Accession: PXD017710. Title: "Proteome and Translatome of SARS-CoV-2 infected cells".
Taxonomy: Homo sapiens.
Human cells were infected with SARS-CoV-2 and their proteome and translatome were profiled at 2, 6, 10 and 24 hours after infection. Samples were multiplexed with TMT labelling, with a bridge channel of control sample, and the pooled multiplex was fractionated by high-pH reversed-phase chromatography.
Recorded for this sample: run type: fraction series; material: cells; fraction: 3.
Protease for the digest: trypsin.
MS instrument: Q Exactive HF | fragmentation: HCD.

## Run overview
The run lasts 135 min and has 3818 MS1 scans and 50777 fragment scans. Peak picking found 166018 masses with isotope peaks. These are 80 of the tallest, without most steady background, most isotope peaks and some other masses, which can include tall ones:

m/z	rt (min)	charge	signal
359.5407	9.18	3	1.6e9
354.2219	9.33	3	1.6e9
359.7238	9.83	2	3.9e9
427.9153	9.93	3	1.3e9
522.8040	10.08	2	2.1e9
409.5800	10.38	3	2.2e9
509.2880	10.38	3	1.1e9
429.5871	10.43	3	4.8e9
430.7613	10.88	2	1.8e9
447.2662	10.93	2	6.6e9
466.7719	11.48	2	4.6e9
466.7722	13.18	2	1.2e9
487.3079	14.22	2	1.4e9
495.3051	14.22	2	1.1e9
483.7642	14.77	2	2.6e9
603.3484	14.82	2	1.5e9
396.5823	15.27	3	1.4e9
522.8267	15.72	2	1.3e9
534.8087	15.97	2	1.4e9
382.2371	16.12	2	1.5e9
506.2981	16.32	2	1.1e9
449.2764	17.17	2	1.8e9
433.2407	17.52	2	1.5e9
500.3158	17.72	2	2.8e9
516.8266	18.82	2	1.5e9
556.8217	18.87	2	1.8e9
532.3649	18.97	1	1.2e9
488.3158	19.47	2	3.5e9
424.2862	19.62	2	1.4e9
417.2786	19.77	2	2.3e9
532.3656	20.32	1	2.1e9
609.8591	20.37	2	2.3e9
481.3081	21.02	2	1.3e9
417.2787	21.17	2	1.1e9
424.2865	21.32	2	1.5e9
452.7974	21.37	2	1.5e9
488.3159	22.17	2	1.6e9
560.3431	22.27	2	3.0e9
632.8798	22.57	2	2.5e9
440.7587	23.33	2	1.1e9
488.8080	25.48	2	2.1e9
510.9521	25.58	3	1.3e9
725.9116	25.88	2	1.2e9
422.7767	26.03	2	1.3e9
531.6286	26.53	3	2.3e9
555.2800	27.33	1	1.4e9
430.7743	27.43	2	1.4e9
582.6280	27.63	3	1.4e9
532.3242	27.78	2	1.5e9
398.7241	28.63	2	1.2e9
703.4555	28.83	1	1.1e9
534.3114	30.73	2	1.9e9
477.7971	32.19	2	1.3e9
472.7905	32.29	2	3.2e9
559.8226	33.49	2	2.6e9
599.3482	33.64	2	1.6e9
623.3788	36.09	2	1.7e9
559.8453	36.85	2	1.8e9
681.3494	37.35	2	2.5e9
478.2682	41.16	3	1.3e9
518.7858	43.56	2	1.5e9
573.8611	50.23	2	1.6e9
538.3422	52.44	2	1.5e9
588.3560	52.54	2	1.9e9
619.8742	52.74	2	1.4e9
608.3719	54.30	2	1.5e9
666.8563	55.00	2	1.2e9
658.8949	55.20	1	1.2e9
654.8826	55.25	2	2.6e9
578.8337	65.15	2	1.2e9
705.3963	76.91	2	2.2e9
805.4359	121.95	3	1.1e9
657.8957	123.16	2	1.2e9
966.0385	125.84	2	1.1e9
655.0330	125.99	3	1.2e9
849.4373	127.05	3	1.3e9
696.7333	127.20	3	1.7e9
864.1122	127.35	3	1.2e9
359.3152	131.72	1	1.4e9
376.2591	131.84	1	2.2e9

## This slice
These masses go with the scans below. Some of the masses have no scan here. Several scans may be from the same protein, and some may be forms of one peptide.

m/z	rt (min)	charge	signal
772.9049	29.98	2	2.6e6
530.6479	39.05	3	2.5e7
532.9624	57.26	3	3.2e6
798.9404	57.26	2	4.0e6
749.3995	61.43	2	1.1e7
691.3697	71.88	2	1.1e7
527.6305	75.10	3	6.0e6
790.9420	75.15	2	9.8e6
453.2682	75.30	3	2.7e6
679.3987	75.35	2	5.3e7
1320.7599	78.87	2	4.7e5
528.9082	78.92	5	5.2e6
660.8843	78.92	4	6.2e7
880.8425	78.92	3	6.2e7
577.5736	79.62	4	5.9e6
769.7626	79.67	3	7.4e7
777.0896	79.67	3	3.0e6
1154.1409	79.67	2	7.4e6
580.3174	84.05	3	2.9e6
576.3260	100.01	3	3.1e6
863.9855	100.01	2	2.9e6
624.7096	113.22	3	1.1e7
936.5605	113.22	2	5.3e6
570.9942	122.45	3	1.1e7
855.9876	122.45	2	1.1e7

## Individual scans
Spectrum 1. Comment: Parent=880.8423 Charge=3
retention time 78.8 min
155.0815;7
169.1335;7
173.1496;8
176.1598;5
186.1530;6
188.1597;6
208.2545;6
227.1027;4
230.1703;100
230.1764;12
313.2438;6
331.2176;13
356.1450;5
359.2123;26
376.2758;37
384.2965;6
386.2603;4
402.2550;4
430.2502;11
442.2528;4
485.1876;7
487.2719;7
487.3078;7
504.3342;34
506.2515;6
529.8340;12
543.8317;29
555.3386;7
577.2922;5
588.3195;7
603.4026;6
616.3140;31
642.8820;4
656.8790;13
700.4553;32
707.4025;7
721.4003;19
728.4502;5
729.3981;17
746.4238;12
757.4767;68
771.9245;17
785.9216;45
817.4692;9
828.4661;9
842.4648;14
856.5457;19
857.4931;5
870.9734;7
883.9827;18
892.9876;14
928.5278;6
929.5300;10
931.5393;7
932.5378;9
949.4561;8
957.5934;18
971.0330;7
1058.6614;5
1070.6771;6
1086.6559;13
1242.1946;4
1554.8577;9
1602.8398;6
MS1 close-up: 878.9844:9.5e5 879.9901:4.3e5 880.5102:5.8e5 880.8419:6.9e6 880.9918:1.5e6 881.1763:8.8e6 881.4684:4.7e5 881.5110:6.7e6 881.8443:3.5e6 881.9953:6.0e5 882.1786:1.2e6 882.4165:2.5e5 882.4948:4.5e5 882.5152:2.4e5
Top candidate: (+229.16)-EAGELK(+229.16)PEEEITVGPVQK(+229.16) (prob. 99%)
Ion assignments: {"tag ion": 230.1703, "y5": 757.4767, "b10++": 785.9216, "y1": 376.2758, "y2": 504.3342, "y4": 700.4553, "b4": 616.3140, "b6++": 543.8317, "b1": 359.2123, "b9++": 721.4003, "y6": 856.5457, "b12-H2O++": 883.9827, "y7": 957.5934, "b5": 729.3981, "b12++": 892.9876, "b11++": 842.4648, "a1": 331.2176, "b8++": 656.8790, "b6": 1086.6559, "b2": 430.2502, "y12": 1554.8577, "y2-NH3": 487.3078, "a4": 588.3195, "b3": 487.2719, "internal PEEE": 485.1876, "b14++": 971.0330, "internal GP": 155.0815, "y3": 603.4026, "y8": 1070.6771, "internal PEE": 356.1450, "a6": 1058.6614, "internal PE": 227.1027, "a2": 402.2550}

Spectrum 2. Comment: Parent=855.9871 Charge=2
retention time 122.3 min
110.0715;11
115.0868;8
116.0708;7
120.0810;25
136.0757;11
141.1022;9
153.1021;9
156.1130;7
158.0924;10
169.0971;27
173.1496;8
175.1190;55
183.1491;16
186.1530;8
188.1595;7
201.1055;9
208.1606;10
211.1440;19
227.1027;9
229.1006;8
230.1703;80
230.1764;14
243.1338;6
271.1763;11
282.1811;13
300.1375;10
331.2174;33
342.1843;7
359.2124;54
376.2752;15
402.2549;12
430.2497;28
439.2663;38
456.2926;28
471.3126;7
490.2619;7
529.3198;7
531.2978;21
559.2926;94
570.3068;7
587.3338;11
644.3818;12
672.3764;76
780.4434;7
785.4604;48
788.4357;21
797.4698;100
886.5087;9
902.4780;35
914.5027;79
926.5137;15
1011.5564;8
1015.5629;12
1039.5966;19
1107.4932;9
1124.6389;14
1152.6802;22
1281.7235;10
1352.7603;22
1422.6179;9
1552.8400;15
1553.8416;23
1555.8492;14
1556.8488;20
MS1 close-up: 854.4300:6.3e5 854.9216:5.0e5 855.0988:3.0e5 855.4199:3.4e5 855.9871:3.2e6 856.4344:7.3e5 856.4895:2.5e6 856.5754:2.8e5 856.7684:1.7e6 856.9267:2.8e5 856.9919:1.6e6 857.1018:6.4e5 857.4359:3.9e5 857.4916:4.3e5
Top candidate: (+229.16)-EAELLEPLMPAIR (prob. 99%)
Ion assignments: {"y7": 797.4698, "b3": 559.2926, "tag ion": 230.1703, "b6": 914.5027, "b4": 672.3764, "y1": 175.1190, "b1": 359.2124, "b5": 785.4604, "y4-NH3": 439.2663, "a1": 331.2174, "b2": 430.2497, "y4": 456.2926, "internal PA": 169.0971, "y10": 1152.6802, "a3": 531.2978, "y9": 1039.5966, "internal PL": 211.1440, "internal PL-CO": 183.1491, "y8": 926.5137, "b8": 1124.6389, "internal PAI": 282.1811, "a4": 644.3818, "a2": 402.2549, "y2-NH3": 271.1763, "y5": 587.3338, "y1-NH3": 158.0924, "y11": 1281.7235, "internal MPA": 300.1375, "internal PA-CO": 141.1022, "internal EP": 227.1027, "internal MP-CO": 201.1055, "a6": 886.5087, "internal MP": 229.1006, "b7": 1011.5564, "y5-NH3": 570.3068, "y7-NH3": 780.4434, "internal PLM": 342.1843, "internal EL": 243.1338}

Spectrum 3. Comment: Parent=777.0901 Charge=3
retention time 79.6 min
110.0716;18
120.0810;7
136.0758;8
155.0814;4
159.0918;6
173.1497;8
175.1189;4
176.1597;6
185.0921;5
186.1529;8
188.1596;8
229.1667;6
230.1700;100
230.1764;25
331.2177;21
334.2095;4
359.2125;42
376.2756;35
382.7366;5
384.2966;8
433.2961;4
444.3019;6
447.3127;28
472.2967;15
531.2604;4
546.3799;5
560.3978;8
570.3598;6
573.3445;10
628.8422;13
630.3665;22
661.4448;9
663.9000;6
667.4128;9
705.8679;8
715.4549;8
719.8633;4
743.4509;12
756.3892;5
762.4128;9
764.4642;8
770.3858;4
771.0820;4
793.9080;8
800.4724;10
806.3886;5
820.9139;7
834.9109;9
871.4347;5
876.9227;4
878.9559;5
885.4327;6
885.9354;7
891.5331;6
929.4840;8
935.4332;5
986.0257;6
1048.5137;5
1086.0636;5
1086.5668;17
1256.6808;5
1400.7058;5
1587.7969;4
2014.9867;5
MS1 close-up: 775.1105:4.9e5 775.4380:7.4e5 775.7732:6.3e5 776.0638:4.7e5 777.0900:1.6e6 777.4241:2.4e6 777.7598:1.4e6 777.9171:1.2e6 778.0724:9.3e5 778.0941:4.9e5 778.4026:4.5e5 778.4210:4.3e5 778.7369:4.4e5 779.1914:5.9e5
Top candidate: (+229.16)-EITGIGPSTTTETETIAK(+229.16) with a sodium ion in place of a proton (+21.982 Da) (unlocalised) (prob. 90%)
Ion assignments: {"tag ion": 230.1700, "b1": 359.2125, "y1": 376.2756, "y2": 447.3127, "b4": 630.3665, "a1": 331.2177, "b2": 472.2967, "b5": 743.4509, "b6": 800.4724, "b3": 573.3445, "y4": 661.4448, "a5": 715.4549, "y13++": 793.9080, "y3": 560.3978, "y16++": 929.4840, "y17++": 986.0257, "a2": 444.3019, "y6": 891.5331, "y12-H2O++": 756.3892, "y15++": 878.9559, "p-H2O+++": 771.0820}

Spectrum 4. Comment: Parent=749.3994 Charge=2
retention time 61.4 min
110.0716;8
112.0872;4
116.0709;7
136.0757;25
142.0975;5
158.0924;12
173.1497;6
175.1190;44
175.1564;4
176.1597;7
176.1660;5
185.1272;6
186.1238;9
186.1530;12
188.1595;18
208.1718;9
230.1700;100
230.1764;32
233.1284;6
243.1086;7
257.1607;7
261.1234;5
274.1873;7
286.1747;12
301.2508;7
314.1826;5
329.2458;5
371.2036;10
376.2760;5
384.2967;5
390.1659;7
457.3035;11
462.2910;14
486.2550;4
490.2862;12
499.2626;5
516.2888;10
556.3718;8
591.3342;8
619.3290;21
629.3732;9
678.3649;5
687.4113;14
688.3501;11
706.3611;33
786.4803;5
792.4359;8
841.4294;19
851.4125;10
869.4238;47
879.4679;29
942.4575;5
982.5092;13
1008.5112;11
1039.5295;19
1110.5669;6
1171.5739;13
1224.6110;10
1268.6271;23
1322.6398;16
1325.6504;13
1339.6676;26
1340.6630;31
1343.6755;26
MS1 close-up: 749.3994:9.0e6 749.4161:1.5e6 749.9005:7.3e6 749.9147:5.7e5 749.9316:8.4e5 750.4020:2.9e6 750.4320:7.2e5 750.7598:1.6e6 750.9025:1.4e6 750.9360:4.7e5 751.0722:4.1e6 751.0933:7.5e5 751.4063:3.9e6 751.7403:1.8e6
Top candidate: (+229.16)-PYESYIGANVR (prob. 99%)
Ion assignments: {"tag ion": 230.1700, "b5": 869.4238, "y1": 175.1190, "b4": 706.3611, "y8": 879.4679, "Y immonium": 136.0757, "b3": 619.3290, "a5": 841.4294, "b7": 1039.5295, "a2": 462.2910, "y10": 1171.5739, "b6": 982.5092, "y1-NH3": 158.0924, "b2": 490.2862, "y9": 1008.5112, "b4-H2O": 688.3501, "y3-NH3": 371.2036, "b5-H2O": 851.4125, "y5": 516.2888, "b9": 1224.6110, "y6": 629.3732, "a3": 591.3342, "y7": 792.4359, "y2": 274.1873, "y2-NH3": 257.1607, "internal GAN": 243.1086, "b8": 1110.5669, "y5-NH3": 499.2626, "a4": 678.3649, "R-NH3 immonium": 112.0872}

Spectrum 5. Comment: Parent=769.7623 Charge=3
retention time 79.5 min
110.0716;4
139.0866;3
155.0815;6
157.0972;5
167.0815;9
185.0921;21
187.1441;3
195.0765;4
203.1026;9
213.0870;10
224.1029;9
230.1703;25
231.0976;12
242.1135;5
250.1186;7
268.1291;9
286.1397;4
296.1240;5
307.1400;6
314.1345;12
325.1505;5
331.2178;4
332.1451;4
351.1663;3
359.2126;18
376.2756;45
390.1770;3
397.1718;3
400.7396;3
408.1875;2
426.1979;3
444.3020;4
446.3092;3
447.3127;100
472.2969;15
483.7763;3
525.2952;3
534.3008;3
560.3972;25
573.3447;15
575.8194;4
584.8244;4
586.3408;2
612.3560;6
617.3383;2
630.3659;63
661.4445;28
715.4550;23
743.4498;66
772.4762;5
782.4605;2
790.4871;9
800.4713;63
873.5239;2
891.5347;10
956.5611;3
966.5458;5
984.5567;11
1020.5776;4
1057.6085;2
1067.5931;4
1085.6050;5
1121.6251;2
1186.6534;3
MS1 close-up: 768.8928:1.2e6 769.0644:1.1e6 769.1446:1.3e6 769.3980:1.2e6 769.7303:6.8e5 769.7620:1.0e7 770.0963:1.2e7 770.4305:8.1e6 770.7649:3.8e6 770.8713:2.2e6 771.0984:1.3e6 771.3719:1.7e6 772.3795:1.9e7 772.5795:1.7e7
Relative to scan 3, this peptide measures about 21.98 Da lighter. Shared peaks include scan 3's b4, b5, b6, y1, y2, y3, y4 and y6.
Top candidate: (+229.16)-EITGIGPSTTTETETIAK(+229.16) (prob. 99%)
Ion assignments: {"y2": 447.3127, "b5": 743.4498, "b4": 630.3659, "b6": 800.4713, "y1": 376.2756, "y4": 661.4445, "y3": 560.3972, "tag ion": 230.1703, "a5": 715.4550, "internal PS": 185.0921, "b1": 359.2126, "b2": 472.2969, "b3": 573.3447, "internal TE": 231.0976, "internal TTE-H2O": 314.1345, "b8": 984.5567, "y6": 891.5347, "internal TE-H2O": 213.0870, "y5": 790.4871, "internal PST-H2O": 268.1291, "internal TT": 203.1026, "internal GPS-H2O": 224.1029, "internal PS-H2O": 167.0815, "b4-H2O": 612.3560, "internal GP": 155.0815, "internal GPS": 242.1135, "internal PS-CO": 157.0972, "b8-H2O": 966.5458, "y5-H2O": 772.4762, "b9": 1085.6050, "a2": 444.3020, "internal TTE": 332.1451, "a1": 331.2178, "b9-H2O": 1067.5931, "y7": 1020.5776, "internal PST": 286.1397, "a8": 956.5611, "b10": 1186.6534, "y8": 1121.6251, "a9": 1057.6085, "y6-H2O": 873.5239, "b6-H2O": 782.4605}

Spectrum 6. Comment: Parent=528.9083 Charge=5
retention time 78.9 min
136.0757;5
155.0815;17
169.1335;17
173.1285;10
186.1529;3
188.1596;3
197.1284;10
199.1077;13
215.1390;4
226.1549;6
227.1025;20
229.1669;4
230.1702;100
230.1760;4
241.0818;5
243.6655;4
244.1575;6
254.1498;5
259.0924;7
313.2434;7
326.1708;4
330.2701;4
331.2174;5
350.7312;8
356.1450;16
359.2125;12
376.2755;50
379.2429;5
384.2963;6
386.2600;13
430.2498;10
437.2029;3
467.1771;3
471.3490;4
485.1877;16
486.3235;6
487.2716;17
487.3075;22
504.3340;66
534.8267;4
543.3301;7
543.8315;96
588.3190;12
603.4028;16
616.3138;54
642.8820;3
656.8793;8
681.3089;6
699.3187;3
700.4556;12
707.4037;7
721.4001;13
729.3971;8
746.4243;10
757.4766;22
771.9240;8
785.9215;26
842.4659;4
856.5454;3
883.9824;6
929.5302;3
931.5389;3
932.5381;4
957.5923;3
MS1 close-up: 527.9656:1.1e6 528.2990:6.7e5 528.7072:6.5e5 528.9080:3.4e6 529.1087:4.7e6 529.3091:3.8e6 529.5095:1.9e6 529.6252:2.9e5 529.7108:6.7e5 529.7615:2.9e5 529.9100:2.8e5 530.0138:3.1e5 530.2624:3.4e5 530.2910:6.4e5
The same neutral mass as scan 1, in a different charge state and at about the same time. Recurring here: scan 1's b11++, y1, y2, y3, y4, y5, y6 and y7.
Top candidate: (+229.16)-EAGELK(+229.16)PEEEITVGPVQK(+229.16) (prob. 99%)
Ion assignments: {"tag ion": 230.1702, "b6++": 543.8315, "y2": 504.3340, "b4": 616.3138, "y1": 376.2755, "b10++": 785.9215, "y5": 757.4766, "y2-NH3": 487.3075, "internal PE": 227.1025, "b3": 487.2716, "internal PV-CO": 169.1335, "internal GP": 155.0815, "y3": 603.4028, "internal PEE": 356.1450, "internal PEEE": 485.1877, "b9++": 721.4001, "internal PE-CO": 199.1077, "y4": 700.4556, "a4": 588.3190, "b1": 359.2125, "b2": 430.2498, "internal PV": 197.1284, "b8++": 656.8793, "b5": 729.3971, "y4++": 350.7312, "internal EE": 259.0924, "b12-H2O++": 883.9824, "y2-NH3++": 244.1575, "y2-H2O": 486.3235, "internal EE-H2O": 241.0818, "a1": 331.2174, "internal VGP": 254.1498, "y5++": 379.2429, "internal IT": 215.1390, "b11++": 842.4659, "internal LK(+229.16)": 471.3490, "b6-H2O++": 534.8267, "y7": 957.5923, "y6": 856.5454, "internal PEEEIT": 699.3187}

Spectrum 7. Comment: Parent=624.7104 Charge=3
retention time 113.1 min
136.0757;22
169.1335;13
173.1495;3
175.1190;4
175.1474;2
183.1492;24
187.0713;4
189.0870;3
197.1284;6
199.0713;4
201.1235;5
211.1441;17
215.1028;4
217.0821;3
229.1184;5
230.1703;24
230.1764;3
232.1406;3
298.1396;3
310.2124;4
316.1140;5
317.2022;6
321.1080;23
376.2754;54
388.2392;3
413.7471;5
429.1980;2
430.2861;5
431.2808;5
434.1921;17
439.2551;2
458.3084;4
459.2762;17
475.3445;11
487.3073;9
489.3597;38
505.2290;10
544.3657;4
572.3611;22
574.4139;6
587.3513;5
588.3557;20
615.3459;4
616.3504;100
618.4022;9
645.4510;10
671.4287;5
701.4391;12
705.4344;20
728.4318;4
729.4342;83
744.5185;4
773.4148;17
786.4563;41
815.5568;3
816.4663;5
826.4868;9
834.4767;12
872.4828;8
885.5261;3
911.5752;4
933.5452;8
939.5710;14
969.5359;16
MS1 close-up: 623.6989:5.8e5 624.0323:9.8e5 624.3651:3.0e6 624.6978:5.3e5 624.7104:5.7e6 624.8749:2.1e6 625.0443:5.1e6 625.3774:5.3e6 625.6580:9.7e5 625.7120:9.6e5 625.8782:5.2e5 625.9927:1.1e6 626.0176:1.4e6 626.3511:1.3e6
Top candidate: (+229.16)-SLGEIPIVESEIK(+229.16) (prob. 99%)
Ion assignments: {"b4": 616.3504, "b5": 729.4342, "y1": 376.2754, "y2": 489.3597, "internal IP-CO": 183.1492, "tag ion": 230.1703, "a4": 588.3557, "y4": 705.4344, "internal IP": 211.1441, "b7": 939.5710, "y5": 834.4767, "a5": 701.4391, "b6": 826.4868, "y3": 618.4022, "b3": 487.3073, "y6": 933.5452, "b1": 317.2022, "b2": 430.2861, "internal VE": 229.1184, "y5-H2O": 816.4663, "internal VE-CO": 201.1235, "internal GE": 187.0713, "internal ES-H2O": 199.0713, "a7": 911.5752, "internal PIV": 310.2124, "internal ES": 217.0821, "internal ES-CO": 189.0870, "internal PIVE": 439.2551}

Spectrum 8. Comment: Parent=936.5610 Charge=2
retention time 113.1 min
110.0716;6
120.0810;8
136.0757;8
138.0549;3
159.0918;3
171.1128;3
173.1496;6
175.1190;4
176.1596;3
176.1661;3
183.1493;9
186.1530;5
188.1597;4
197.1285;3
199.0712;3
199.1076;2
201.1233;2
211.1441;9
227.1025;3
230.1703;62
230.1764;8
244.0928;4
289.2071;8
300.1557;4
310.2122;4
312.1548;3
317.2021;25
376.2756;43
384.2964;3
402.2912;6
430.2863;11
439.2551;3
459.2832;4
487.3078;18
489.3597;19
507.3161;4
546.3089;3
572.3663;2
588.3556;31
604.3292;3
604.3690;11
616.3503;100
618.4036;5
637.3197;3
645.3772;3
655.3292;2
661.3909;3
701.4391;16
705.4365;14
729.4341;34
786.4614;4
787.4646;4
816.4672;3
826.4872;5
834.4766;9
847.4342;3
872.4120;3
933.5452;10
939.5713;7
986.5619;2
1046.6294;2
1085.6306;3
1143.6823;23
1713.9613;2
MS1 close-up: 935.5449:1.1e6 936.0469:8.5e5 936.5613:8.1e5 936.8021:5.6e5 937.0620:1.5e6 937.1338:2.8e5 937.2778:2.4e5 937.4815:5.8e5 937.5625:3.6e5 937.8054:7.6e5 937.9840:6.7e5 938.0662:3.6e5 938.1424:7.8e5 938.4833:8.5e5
The same neutral mass as scan 7, at another charge and at about the same time. The peaks in common include that scan's b6, b7, y1, y2, y3, y4, y5 and y6.
Top candidate: (+229.16)-SLGEIPIVESEIK(+229.16) (prob. 99%)
Ion assignments: {"b4": 616.3503, "tag ion": 230.1703, "y1": 376.2756, "b5": 729.4341, "a4": 588.3556, "b1": 317.2021, "y8": 1143.6823, "y2": 489.3597, "b3": 487.3078, "a5": 701.4391, "y4": 705.4365, "b2": 430.2863, "y6": 933.5452, "internal IP": 211.1441, "internal IP-CO": 183.1493, "y5": 834.4766, "a1": 289.2071, "b7": 939.5713, "a2": 402.2912, "b6": 826.4872, "y3": 618.4036, "internal LGE": 300.1557, "internal PIV": 310.2122, "internal PIVE": 439.2551, "internal LG": 171.1128, "y5-H2O": 816.4672, "internal PIVESE": 655.3292, "y7": 1046.6294}

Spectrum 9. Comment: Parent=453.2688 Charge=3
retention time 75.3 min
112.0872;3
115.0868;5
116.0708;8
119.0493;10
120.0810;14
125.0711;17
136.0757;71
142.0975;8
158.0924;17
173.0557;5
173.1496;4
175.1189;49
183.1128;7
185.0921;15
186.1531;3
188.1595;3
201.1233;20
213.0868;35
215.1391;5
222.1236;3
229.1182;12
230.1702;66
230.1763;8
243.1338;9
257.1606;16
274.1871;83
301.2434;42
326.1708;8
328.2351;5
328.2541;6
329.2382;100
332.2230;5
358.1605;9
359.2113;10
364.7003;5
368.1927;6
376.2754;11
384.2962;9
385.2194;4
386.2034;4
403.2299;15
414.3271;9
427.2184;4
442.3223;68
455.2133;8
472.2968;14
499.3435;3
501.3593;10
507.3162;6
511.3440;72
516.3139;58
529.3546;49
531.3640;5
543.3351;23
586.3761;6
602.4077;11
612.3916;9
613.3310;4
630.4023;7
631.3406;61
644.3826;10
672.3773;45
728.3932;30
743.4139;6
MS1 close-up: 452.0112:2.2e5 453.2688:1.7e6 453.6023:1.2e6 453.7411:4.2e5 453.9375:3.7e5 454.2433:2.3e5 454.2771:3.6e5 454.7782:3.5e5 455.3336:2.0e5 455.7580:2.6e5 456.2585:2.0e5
Top candidate: (+229.16)-VLSTPDLEVR (prob. 99%)
Ion assignments: {"b1": 329.2382, "y2": 274.1871, "b3-H2O": 511.3440, "b2": 442.3223, "tag ion": 230.1702, "y5": 631.3406, "y4": 516.3139, "y1": 175.1189, "b3": 529.3546, "a1": 301.2434, "internal PD": 213.0868, "y6": 728.3932, "internal LS": 201.1233, "y1-NH3": 158.0924, "y2-NH3": 257.1606, "y3": 403.2299, "internal PD-CO": 185.0921, "internal DL": 229.1182, "a4": 602.4077, "a3": 501.3593, "b4-H2O": 612.3916, "internal DLE": 358.1605, "a2": 414.3271, "internal LE": 243.1338, "internal PDL": 326.1708, "internal PDLE": 455.2133, "b4": 630.4023, "internal LS-H2O": 183.1128, "internal LE-CO": 215.1391, "y6++": 364.7003, "y5-H2O": 613.3310, "internal TPDL": 427.2184, "y3-H2O": 385.2194, "y3-NH3": 386.2034, "R-NH3 immonium": 112.0872}

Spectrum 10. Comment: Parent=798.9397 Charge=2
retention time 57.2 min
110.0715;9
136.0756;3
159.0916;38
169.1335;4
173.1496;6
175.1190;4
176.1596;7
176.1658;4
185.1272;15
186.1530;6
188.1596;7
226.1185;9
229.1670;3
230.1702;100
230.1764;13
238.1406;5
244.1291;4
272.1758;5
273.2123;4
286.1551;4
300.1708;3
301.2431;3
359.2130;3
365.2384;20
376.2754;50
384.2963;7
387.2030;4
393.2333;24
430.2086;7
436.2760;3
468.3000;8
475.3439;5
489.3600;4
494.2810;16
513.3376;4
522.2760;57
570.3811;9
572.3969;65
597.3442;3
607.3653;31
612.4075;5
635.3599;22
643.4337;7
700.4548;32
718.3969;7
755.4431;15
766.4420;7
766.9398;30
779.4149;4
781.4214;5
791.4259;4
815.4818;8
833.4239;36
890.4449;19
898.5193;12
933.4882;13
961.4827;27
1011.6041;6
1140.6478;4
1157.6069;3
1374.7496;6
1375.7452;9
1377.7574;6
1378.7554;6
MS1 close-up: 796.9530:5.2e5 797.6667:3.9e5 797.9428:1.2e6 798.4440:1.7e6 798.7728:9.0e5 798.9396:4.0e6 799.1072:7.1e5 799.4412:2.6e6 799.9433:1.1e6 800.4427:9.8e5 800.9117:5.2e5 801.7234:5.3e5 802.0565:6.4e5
Top candidate: (+229.16)-YEIM(+15.99)DGAPVK(+229.16) (prob. 99%)
Ion assignments: {"tag ion": 230.1702, "y3": 572.3969, "b2": 522.2760, "y1": 376.2754, "b5-CH4SO": 833.4239, "y5": 700.4548, "a3": 607.3653, "p-CH4SO++": 766.9398, "b7-CH4SO": 961.4827, "b1": 393.2333, "b3": 635.3599, "a1": 365.2384, "b6-CH4SO": 890.4449, "a2": 494.2810, "y7-CH4SO": 898.5193, "internal GAP": 226.1185, "y6": 815.4818, "b4-CH4SO": 718.3969, "y4": 643.4337, "y8-CH4SO": 1011.6041, "y2": 475.3439, "y9-CH4SO": 1140.6478, "Y immonium": 136.0756, "b9-CH4SO": 1157.6069}

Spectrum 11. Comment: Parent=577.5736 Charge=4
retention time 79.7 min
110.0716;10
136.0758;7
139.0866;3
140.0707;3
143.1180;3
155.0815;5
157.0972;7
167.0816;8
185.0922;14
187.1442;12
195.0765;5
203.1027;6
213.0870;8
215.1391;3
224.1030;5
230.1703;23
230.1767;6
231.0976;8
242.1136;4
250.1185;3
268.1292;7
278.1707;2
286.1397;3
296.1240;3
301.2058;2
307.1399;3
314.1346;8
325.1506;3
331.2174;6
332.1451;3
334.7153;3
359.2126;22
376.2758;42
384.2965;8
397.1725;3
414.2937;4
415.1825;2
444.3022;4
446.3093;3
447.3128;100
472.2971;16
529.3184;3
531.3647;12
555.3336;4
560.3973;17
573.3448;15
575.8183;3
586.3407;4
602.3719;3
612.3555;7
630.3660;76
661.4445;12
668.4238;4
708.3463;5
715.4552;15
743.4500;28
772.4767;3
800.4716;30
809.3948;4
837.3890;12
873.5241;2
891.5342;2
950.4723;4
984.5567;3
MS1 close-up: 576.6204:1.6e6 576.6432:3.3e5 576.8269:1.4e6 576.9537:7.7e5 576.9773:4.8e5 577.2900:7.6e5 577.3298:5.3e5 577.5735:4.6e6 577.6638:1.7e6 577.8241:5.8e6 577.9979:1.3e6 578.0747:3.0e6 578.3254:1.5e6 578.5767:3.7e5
Same neutral mass as scan 5, in a different charge state and at about the same time. Recurring here: that scan's b5, b6, b8, y1, y2, y3, y4 and y6.
Top candidate: (+229.16)-EITGIGPSTTTETETIAK(+229.16) (prob. 99%)
Ion assignments: {"y2": 447.3128, "b4": 630.3660, "y1": 376.2758, "b6": 800.4716, "b5": 743.4500, "tag ion": 230.1703, "b1": 359.2126, "y3": 560.3973, "b2": 472.2971, "b3": 573.3448, "a5": 715.4552, "internal PS": 185.0922, "internal IT-CO": 187.1442, "y4": 661.4445, "internal PS-H2O": 167.0816, "internal TTE-H2O": 314.1346, "internal TE-H2O": 213.0870, "internal TE": 231.0976, "b4-H2O": 612.3555, "internal PST-H2O": 268.1292, "internal PS-CO": 157.0972, "internal TT": 203.1027, "a1": 331.2174, "internal GP": 155.0815, "internal GPS-H2O": 224.1030, "a2": 444.3022, "internal GPS": 242.1136, "b3-H2O": 555.3336, "internal PST": 286.1397, "internal TTE": 332.1451, "a4": 602.3719, "y5-H2O": 772.4767, "b8": 984.5567, "internal IT": 215.1391, "y6-H2O": 873.5241, "y6": 891.5342}

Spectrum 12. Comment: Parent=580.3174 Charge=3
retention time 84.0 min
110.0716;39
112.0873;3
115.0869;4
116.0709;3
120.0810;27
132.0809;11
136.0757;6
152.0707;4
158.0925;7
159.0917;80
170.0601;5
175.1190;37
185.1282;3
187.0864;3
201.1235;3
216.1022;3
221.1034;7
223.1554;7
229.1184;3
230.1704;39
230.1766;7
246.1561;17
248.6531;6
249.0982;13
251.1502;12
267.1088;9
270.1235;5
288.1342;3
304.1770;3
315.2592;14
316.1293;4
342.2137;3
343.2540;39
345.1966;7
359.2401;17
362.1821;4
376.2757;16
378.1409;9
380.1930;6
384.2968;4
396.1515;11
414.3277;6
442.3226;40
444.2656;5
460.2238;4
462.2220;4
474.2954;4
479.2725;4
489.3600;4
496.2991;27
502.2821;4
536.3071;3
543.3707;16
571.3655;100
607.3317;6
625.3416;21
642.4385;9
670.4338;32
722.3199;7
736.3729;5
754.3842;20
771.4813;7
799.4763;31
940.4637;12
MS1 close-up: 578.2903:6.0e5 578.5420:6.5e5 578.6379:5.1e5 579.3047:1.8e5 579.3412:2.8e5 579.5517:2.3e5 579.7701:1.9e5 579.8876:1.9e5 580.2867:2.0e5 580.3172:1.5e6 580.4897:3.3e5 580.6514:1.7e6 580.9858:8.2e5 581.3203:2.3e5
Top candidate: (+229.16)-LVEVEWEEHLAR (prob. 99%)
Ion assignments: {"b3": 571.3655, "W immonium": 159.0917, "b2": 442.3226, "tag ion": 230.1704, "b1": 343.2540, "H immonium": 110.0716, "y1": 175.1190, "b4": 670.4338, "b5": 799.4763, "y4": 496.2991, "y5": 625.3416, "y6": 754.3842, "y3": 359.2401, "y2": 246.1561, "a3": 543.3707, "a1": 315.2592, "internal EH-H2O": 249.0982, "y7": 940.4637, "internal HL": 251.1502, "internal EEH": 396.1515, "internal EH": 267.1088, "internal EEH-H2O": 378.1409, "a4": 642.4385, "internal HL-CO": 223.1554, "y1-NH3": 158.0925, "a5": 771.4813, "y5-H2O": 607.3317, "y4++": 248.6531, "a2": 414.3277, "internal EHL": 380.1930, "y6-H2O": 736.3729, "y7-NH3++": 462.2220, "y4-NH3": 479.2725, "internal EW": 316.1293, "internal EHL-H2O": 362.1821, "internal LA": 185.1282, "R-NH3 immonium": 112.0873, "internal VE": 229.1184, "internal VE-CO": 201.1235, "internal EW-CO": 288.1342, "y3-NH3": 342.2137}

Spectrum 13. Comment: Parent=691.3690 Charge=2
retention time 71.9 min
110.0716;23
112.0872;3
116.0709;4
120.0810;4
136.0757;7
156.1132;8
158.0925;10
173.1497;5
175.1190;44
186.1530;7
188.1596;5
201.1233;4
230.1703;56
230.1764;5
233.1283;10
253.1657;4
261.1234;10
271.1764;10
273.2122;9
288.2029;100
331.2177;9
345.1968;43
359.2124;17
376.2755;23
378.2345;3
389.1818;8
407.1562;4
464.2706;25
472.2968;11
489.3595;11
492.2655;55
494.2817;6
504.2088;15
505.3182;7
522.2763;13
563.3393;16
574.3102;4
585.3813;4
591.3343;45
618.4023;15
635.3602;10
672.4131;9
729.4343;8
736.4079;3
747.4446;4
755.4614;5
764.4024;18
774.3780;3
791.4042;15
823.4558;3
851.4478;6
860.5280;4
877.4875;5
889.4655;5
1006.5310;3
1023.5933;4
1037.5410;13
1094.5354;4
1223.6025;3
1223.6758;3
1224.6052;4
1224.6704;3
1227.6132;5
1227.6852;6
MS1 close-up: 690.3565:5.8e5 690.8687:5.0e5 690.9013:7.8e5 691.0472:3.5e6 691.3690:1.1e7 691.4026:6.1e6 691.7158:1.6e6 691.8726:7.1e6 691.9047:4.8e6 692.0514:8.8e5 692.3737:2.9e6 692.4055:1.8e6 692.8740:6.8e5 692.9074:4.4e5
Top candidate: (+229.16)-DFVPYQDIR (prob. 99%)
Ion assignments: {"y2": 288.2029, "tag ion": 230.1703, "b2": 492.2655, "b3": 591.3343, "y1": 175.1190, "b1": 345.1968, "a2": 464.2706, "a3": 563.3393, "internal PYQD": 504.2088, "y6": 791.4042, "y8": 1037.5410, "internal PY": 261.1234, "y2-NH3": 271.1764, "y1-NH3": 158.0925, "internal PY-CO": 233.1283, "internal PYQ": 389.1818, "Y immonium": 136.0757, "b5": 851.4478, "b7": 1094.5354, "internal YQD": 407.1562, "F immonium": 120.0810, "R-NH3 immonium": 112.0872, "a5": 823.4558, "y6-NH3": 774.3780}
Probably mixed in: (+229.16)-LELSGC(+57.02)EQGLHEIK(+229.16), 3+, precursor 691.05. Ions: y1 376.2755, b2 472.2968, y2 489.3595, b3 585.3813, y3 618.4023, b4 672.4131, b5 729.4343, y4 755.4614, b6 889.4655

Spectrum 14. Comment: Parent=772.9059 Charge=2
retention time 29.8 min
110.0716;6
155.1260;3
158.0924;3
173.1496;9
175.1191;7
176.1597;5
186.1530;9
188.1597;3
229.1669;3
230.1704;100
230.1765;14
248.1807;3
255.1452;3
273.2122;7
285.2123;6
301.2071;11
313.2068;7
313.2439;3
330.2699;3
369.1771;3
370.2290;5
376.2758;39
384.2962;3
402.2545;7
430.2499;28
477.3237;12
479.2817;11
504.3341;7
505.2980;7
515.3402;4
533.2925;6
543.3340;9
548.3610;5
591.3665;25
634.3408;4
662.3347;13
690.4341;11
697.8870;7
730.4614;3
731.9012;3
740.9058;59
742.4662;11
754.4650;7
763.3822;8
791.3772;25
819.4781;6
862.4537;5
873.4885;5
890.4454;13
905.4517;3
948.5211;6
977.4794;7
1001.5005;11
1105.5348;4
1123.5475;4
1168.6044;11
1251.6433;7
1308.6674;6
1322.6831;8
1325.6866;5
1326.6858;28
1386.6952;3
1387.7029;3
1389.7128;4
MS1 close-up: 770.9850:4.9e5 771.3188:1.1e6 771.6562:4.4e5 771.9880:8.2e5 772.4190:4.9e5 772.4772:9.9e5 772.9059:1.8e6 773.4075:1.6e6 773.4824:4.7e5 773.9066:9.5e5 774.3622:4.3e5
Top candidate: (+229.16)-M(+15.99)GYEEVSQK(+229.16) (prob. 99%)
Ion assignments: {"tag ion": 230.1704, "p-CH4SO++": 740.9058, "y1": 376.2758, "b5-CH4SO": 791.3772, "y3": 591.3665, "b4-CH4SO": 662.3347, "b6-CH4SO": 890.4454, "y8": 1168.6044, "y4": 690.4341, "y2": 504.3341, "b7-CH4SO": 977.4794, "b3-CH4SO": 533.2925, "y6": 948.5211, "y5": 819.4781, "b2-CH4SO": 370.2290, "b8-CH4SO": 1105.5348}

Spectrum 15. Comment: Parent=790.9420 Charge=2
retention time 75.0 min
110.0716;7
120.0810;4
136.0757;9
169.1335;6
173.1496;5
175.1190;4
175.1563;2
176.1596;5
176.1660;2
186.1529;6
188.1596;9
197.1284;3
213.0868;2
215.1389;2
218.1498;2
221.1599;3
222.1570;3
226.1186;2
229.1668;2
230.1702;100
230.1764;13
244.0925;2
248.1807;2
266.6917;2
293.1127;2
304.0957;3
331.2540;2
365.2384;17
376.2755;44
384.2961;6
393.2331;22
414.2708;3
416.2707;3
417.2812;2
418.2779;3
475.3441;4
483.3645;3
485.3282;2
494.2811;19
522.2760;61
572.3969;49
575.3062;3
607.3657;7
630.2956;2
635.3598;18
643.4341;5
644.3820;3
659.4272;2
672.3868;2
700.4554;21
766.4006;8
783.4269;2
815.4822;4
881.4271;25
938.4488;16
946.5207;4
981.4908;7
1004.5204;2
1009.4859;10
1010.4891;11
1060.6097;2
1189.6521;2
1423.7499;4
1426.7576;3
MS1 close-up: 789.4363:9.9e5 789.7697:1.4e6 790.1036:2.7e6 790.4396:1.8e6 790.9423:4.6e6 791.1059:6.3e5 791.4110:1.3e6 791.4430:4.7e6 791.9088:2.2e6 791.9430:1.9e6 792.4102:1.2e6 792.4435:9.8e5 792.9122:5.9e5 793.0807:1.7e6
Against scan 10, the neutral mass is about 16.00 Da lighter. Recurring here: that scan's b2, b3, y1, y2, y3, y4, y5 and y6.
Top candidate: (+229.16)-YEIMDGAPVK(+229.16) (prob. 99%)
Ion assignments: {"tag ion": 230.1702, "b2": 522.2760, "y3": 572.3969, "y1": 376.2755, "b5": 881.4271, "b1": 393.2331, "y5": 700.4554, "a2": 494.2811, "b3": 635.3598, "a1": 365.2384, "b6": 938.4488, "b7 isotope": 1010.4891, "b7": 1009.4859, "Y immonium": 136.0757, "b4": 766.4006, "a7": 981.4908, "a3": 607.3657, "internal PV-CO": 169.1335, "y4": 643.4341, "y2": 475.3441, "y7": 946.5207, "y6": 815.4822, "internal PV": 197.1284, "internal MDG": 304.0957, "internal GAP": 226.1186, "internal DGA": 244.0925}

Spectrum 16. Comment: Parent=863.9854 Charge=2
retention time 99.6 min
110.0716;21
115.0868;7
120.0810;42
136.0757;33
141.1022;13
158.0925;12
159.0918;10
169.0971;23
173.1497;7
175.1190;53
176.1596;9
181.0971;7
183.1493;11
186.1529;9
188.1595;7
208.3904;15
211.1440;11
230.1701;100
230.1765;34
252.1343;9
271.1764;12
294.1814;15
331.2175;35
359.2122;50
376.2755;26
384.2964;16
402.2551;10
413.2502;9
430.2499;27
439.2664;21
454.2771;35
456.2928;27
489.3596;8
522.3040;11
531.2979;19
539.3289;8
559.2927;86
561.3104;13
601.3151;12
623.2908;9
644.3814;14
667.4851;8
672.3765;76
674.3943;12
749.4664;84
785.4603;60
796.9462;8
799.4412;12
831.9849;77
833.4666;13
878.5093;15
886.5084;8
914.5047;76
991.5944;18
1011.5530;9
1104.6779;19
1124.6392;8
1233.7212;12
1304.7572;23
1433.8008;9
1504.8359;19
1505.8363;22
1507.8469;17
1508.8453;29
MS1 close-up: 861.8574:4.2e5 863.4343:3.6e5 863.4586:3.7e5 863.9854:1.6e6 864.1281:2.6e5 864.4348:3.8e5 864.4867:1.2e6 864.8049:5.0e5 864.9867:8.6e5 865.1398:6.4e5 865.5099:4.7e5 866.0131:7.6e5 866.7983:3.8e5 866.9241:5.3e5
Compared with scan 2, the neutral mass is about 16.00 Da heavier. The peaks in common include scan 2's b3, b4, b5, b6, b7, b8, y1 and y4.
Top candidate: (+229.16)-EAELLEPLM(+15.99)PAIR (prob. 99%)
Ion assignments: {"tag ion": 230.1701, "b3": 559.2927, "y7-CH4SO": 749.4664, "p-CH4SO++": 831.9849, "b4": 672.3765, "b6": 914.5047, "b5": 785.4603, "y1": 175.1190, "b1": 359.2122, "a1": 331.2175, "y4": 456.2928, "b2": 430.2499, "y12-CH4SO": 1304.7572, "y4-NH3": 439.2664, "y10-CH4SO": 1104.6779, "a3": 531.2979, "y9-CH4SO": 991.5944, "y8-CH4SO": 878.5093, "a4": 644.3814, "y1-NH3": 158.0925, "y11-CH4SO": 1233.7212, "y2-NH3": 271.1764, "a2": 402.2551, "b7": 1011.5530, "b8": 1124.6392, "y5-CH4SO": 539.3289, "a6": 886.5084}

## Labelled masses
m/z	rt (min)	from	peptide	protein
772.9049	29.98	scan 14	(+229.16)-M(+15.99)GYEEVSQK(+229.16)	OTULIN
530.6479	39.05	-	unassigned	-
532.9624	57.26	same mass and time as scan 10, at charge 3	(+229.16)-YEIM(+15.99)DGAPVK(+229.16)	VPS26A
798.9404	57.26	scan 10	(+229.16)-YEIM(+15.99)DGAPVK(+229.16)	VPS26A
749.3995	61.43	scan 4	(+229.16)-PYESYIGANVR	VPS26A
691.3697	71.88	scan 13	(+229.16)-DFVPYQDIR	PPIL4
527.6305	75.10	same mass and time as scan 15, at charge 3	(+229.16)-YEIMDGAPVK(+229.16)	VPS26A
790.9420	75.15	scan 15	(+229.16)-YEIMDGAPVK(+229.16)	VPS26A
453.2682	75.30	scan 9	(+229.16)-VLSTPDLEVR	COPB1
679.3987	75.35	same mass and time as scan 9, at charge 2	(+229.16)-VLSTPDLEVR	COPB1
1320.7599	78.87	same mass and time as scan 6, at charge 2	(+229.16)-EAGELK(+229.16)PEEEITVGPVQK(+229.16)	COPB1
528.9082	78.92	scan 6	(+229.16)-EAGELK(+229.16)PEEEITVGPVQK(+229.16)	COPB1
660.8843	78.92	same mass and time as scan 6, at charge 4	(+229.16)-EAGELK(+229.16)PEEEITVGPVQK(+229.16)	COPB1
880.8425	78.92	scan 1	(+229.16)-EAGELK(+229.16)PEEEITVGPVQK(+229.16)	COPB1
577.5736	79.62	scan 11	(+229.16)-EITGIGPSTTTETETIAK(+229.16)	VPS26A
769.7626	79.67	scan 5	(+229.16)-EITGIGPSTTTETETIAK(+229.16)	VPS26A
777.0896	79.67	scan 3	(+229.16)-EITGIGPSTTTETETIAK(+229.16) with a sodium ion in place of a proton (+21.982 Da) (unlocalised)	VPS26A
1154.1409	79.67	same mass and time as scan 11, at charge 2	(+229.16)-EITGIGPSTTTETETIAK(+229.16)	VPS26A
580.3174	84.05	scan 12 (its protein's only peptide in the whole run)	(+229.16)-LVEVEWEEHLAR	ISG20L2 (rests on one peptide)
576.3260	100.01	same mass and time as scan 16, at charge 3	(+229.16)-EAELLEPLM(+15.99)PAIR	COPB1
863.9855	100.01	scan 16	(+229.16)-EAELLEPLM(+15.99)PAIR	COPB1
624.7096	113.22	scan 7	(+229.16)-SLGEIPIVESEIK(+229.16)	COPB1
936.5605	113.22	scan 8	(+229.16)-SLGEIPIVESEIK(+229.16)	COPB1
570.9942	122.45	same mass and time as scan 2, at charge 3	(+229.16)-EAELLEPLMPAIR	COPB1
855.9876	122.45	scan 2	(+229.16)-EAELLEPLMPAIR	COPB1

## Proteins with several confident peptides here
- Scans 1, 2, 6, 7, 8, 9 and 16: 4 peptides of Coatomer subunit beta (COPB1, P53618). These scans cover residues 129-141, 328-337, 482-494 and 496-513 of its 953 residues.
- Scans 3, 4, 5, 10, 11 and 15: 3 peptides of Vacuolar protein sorting-associated protein 26A (VPS26A, O75436). These scans cover residues 117-127 and 215-242 of its 327 residues.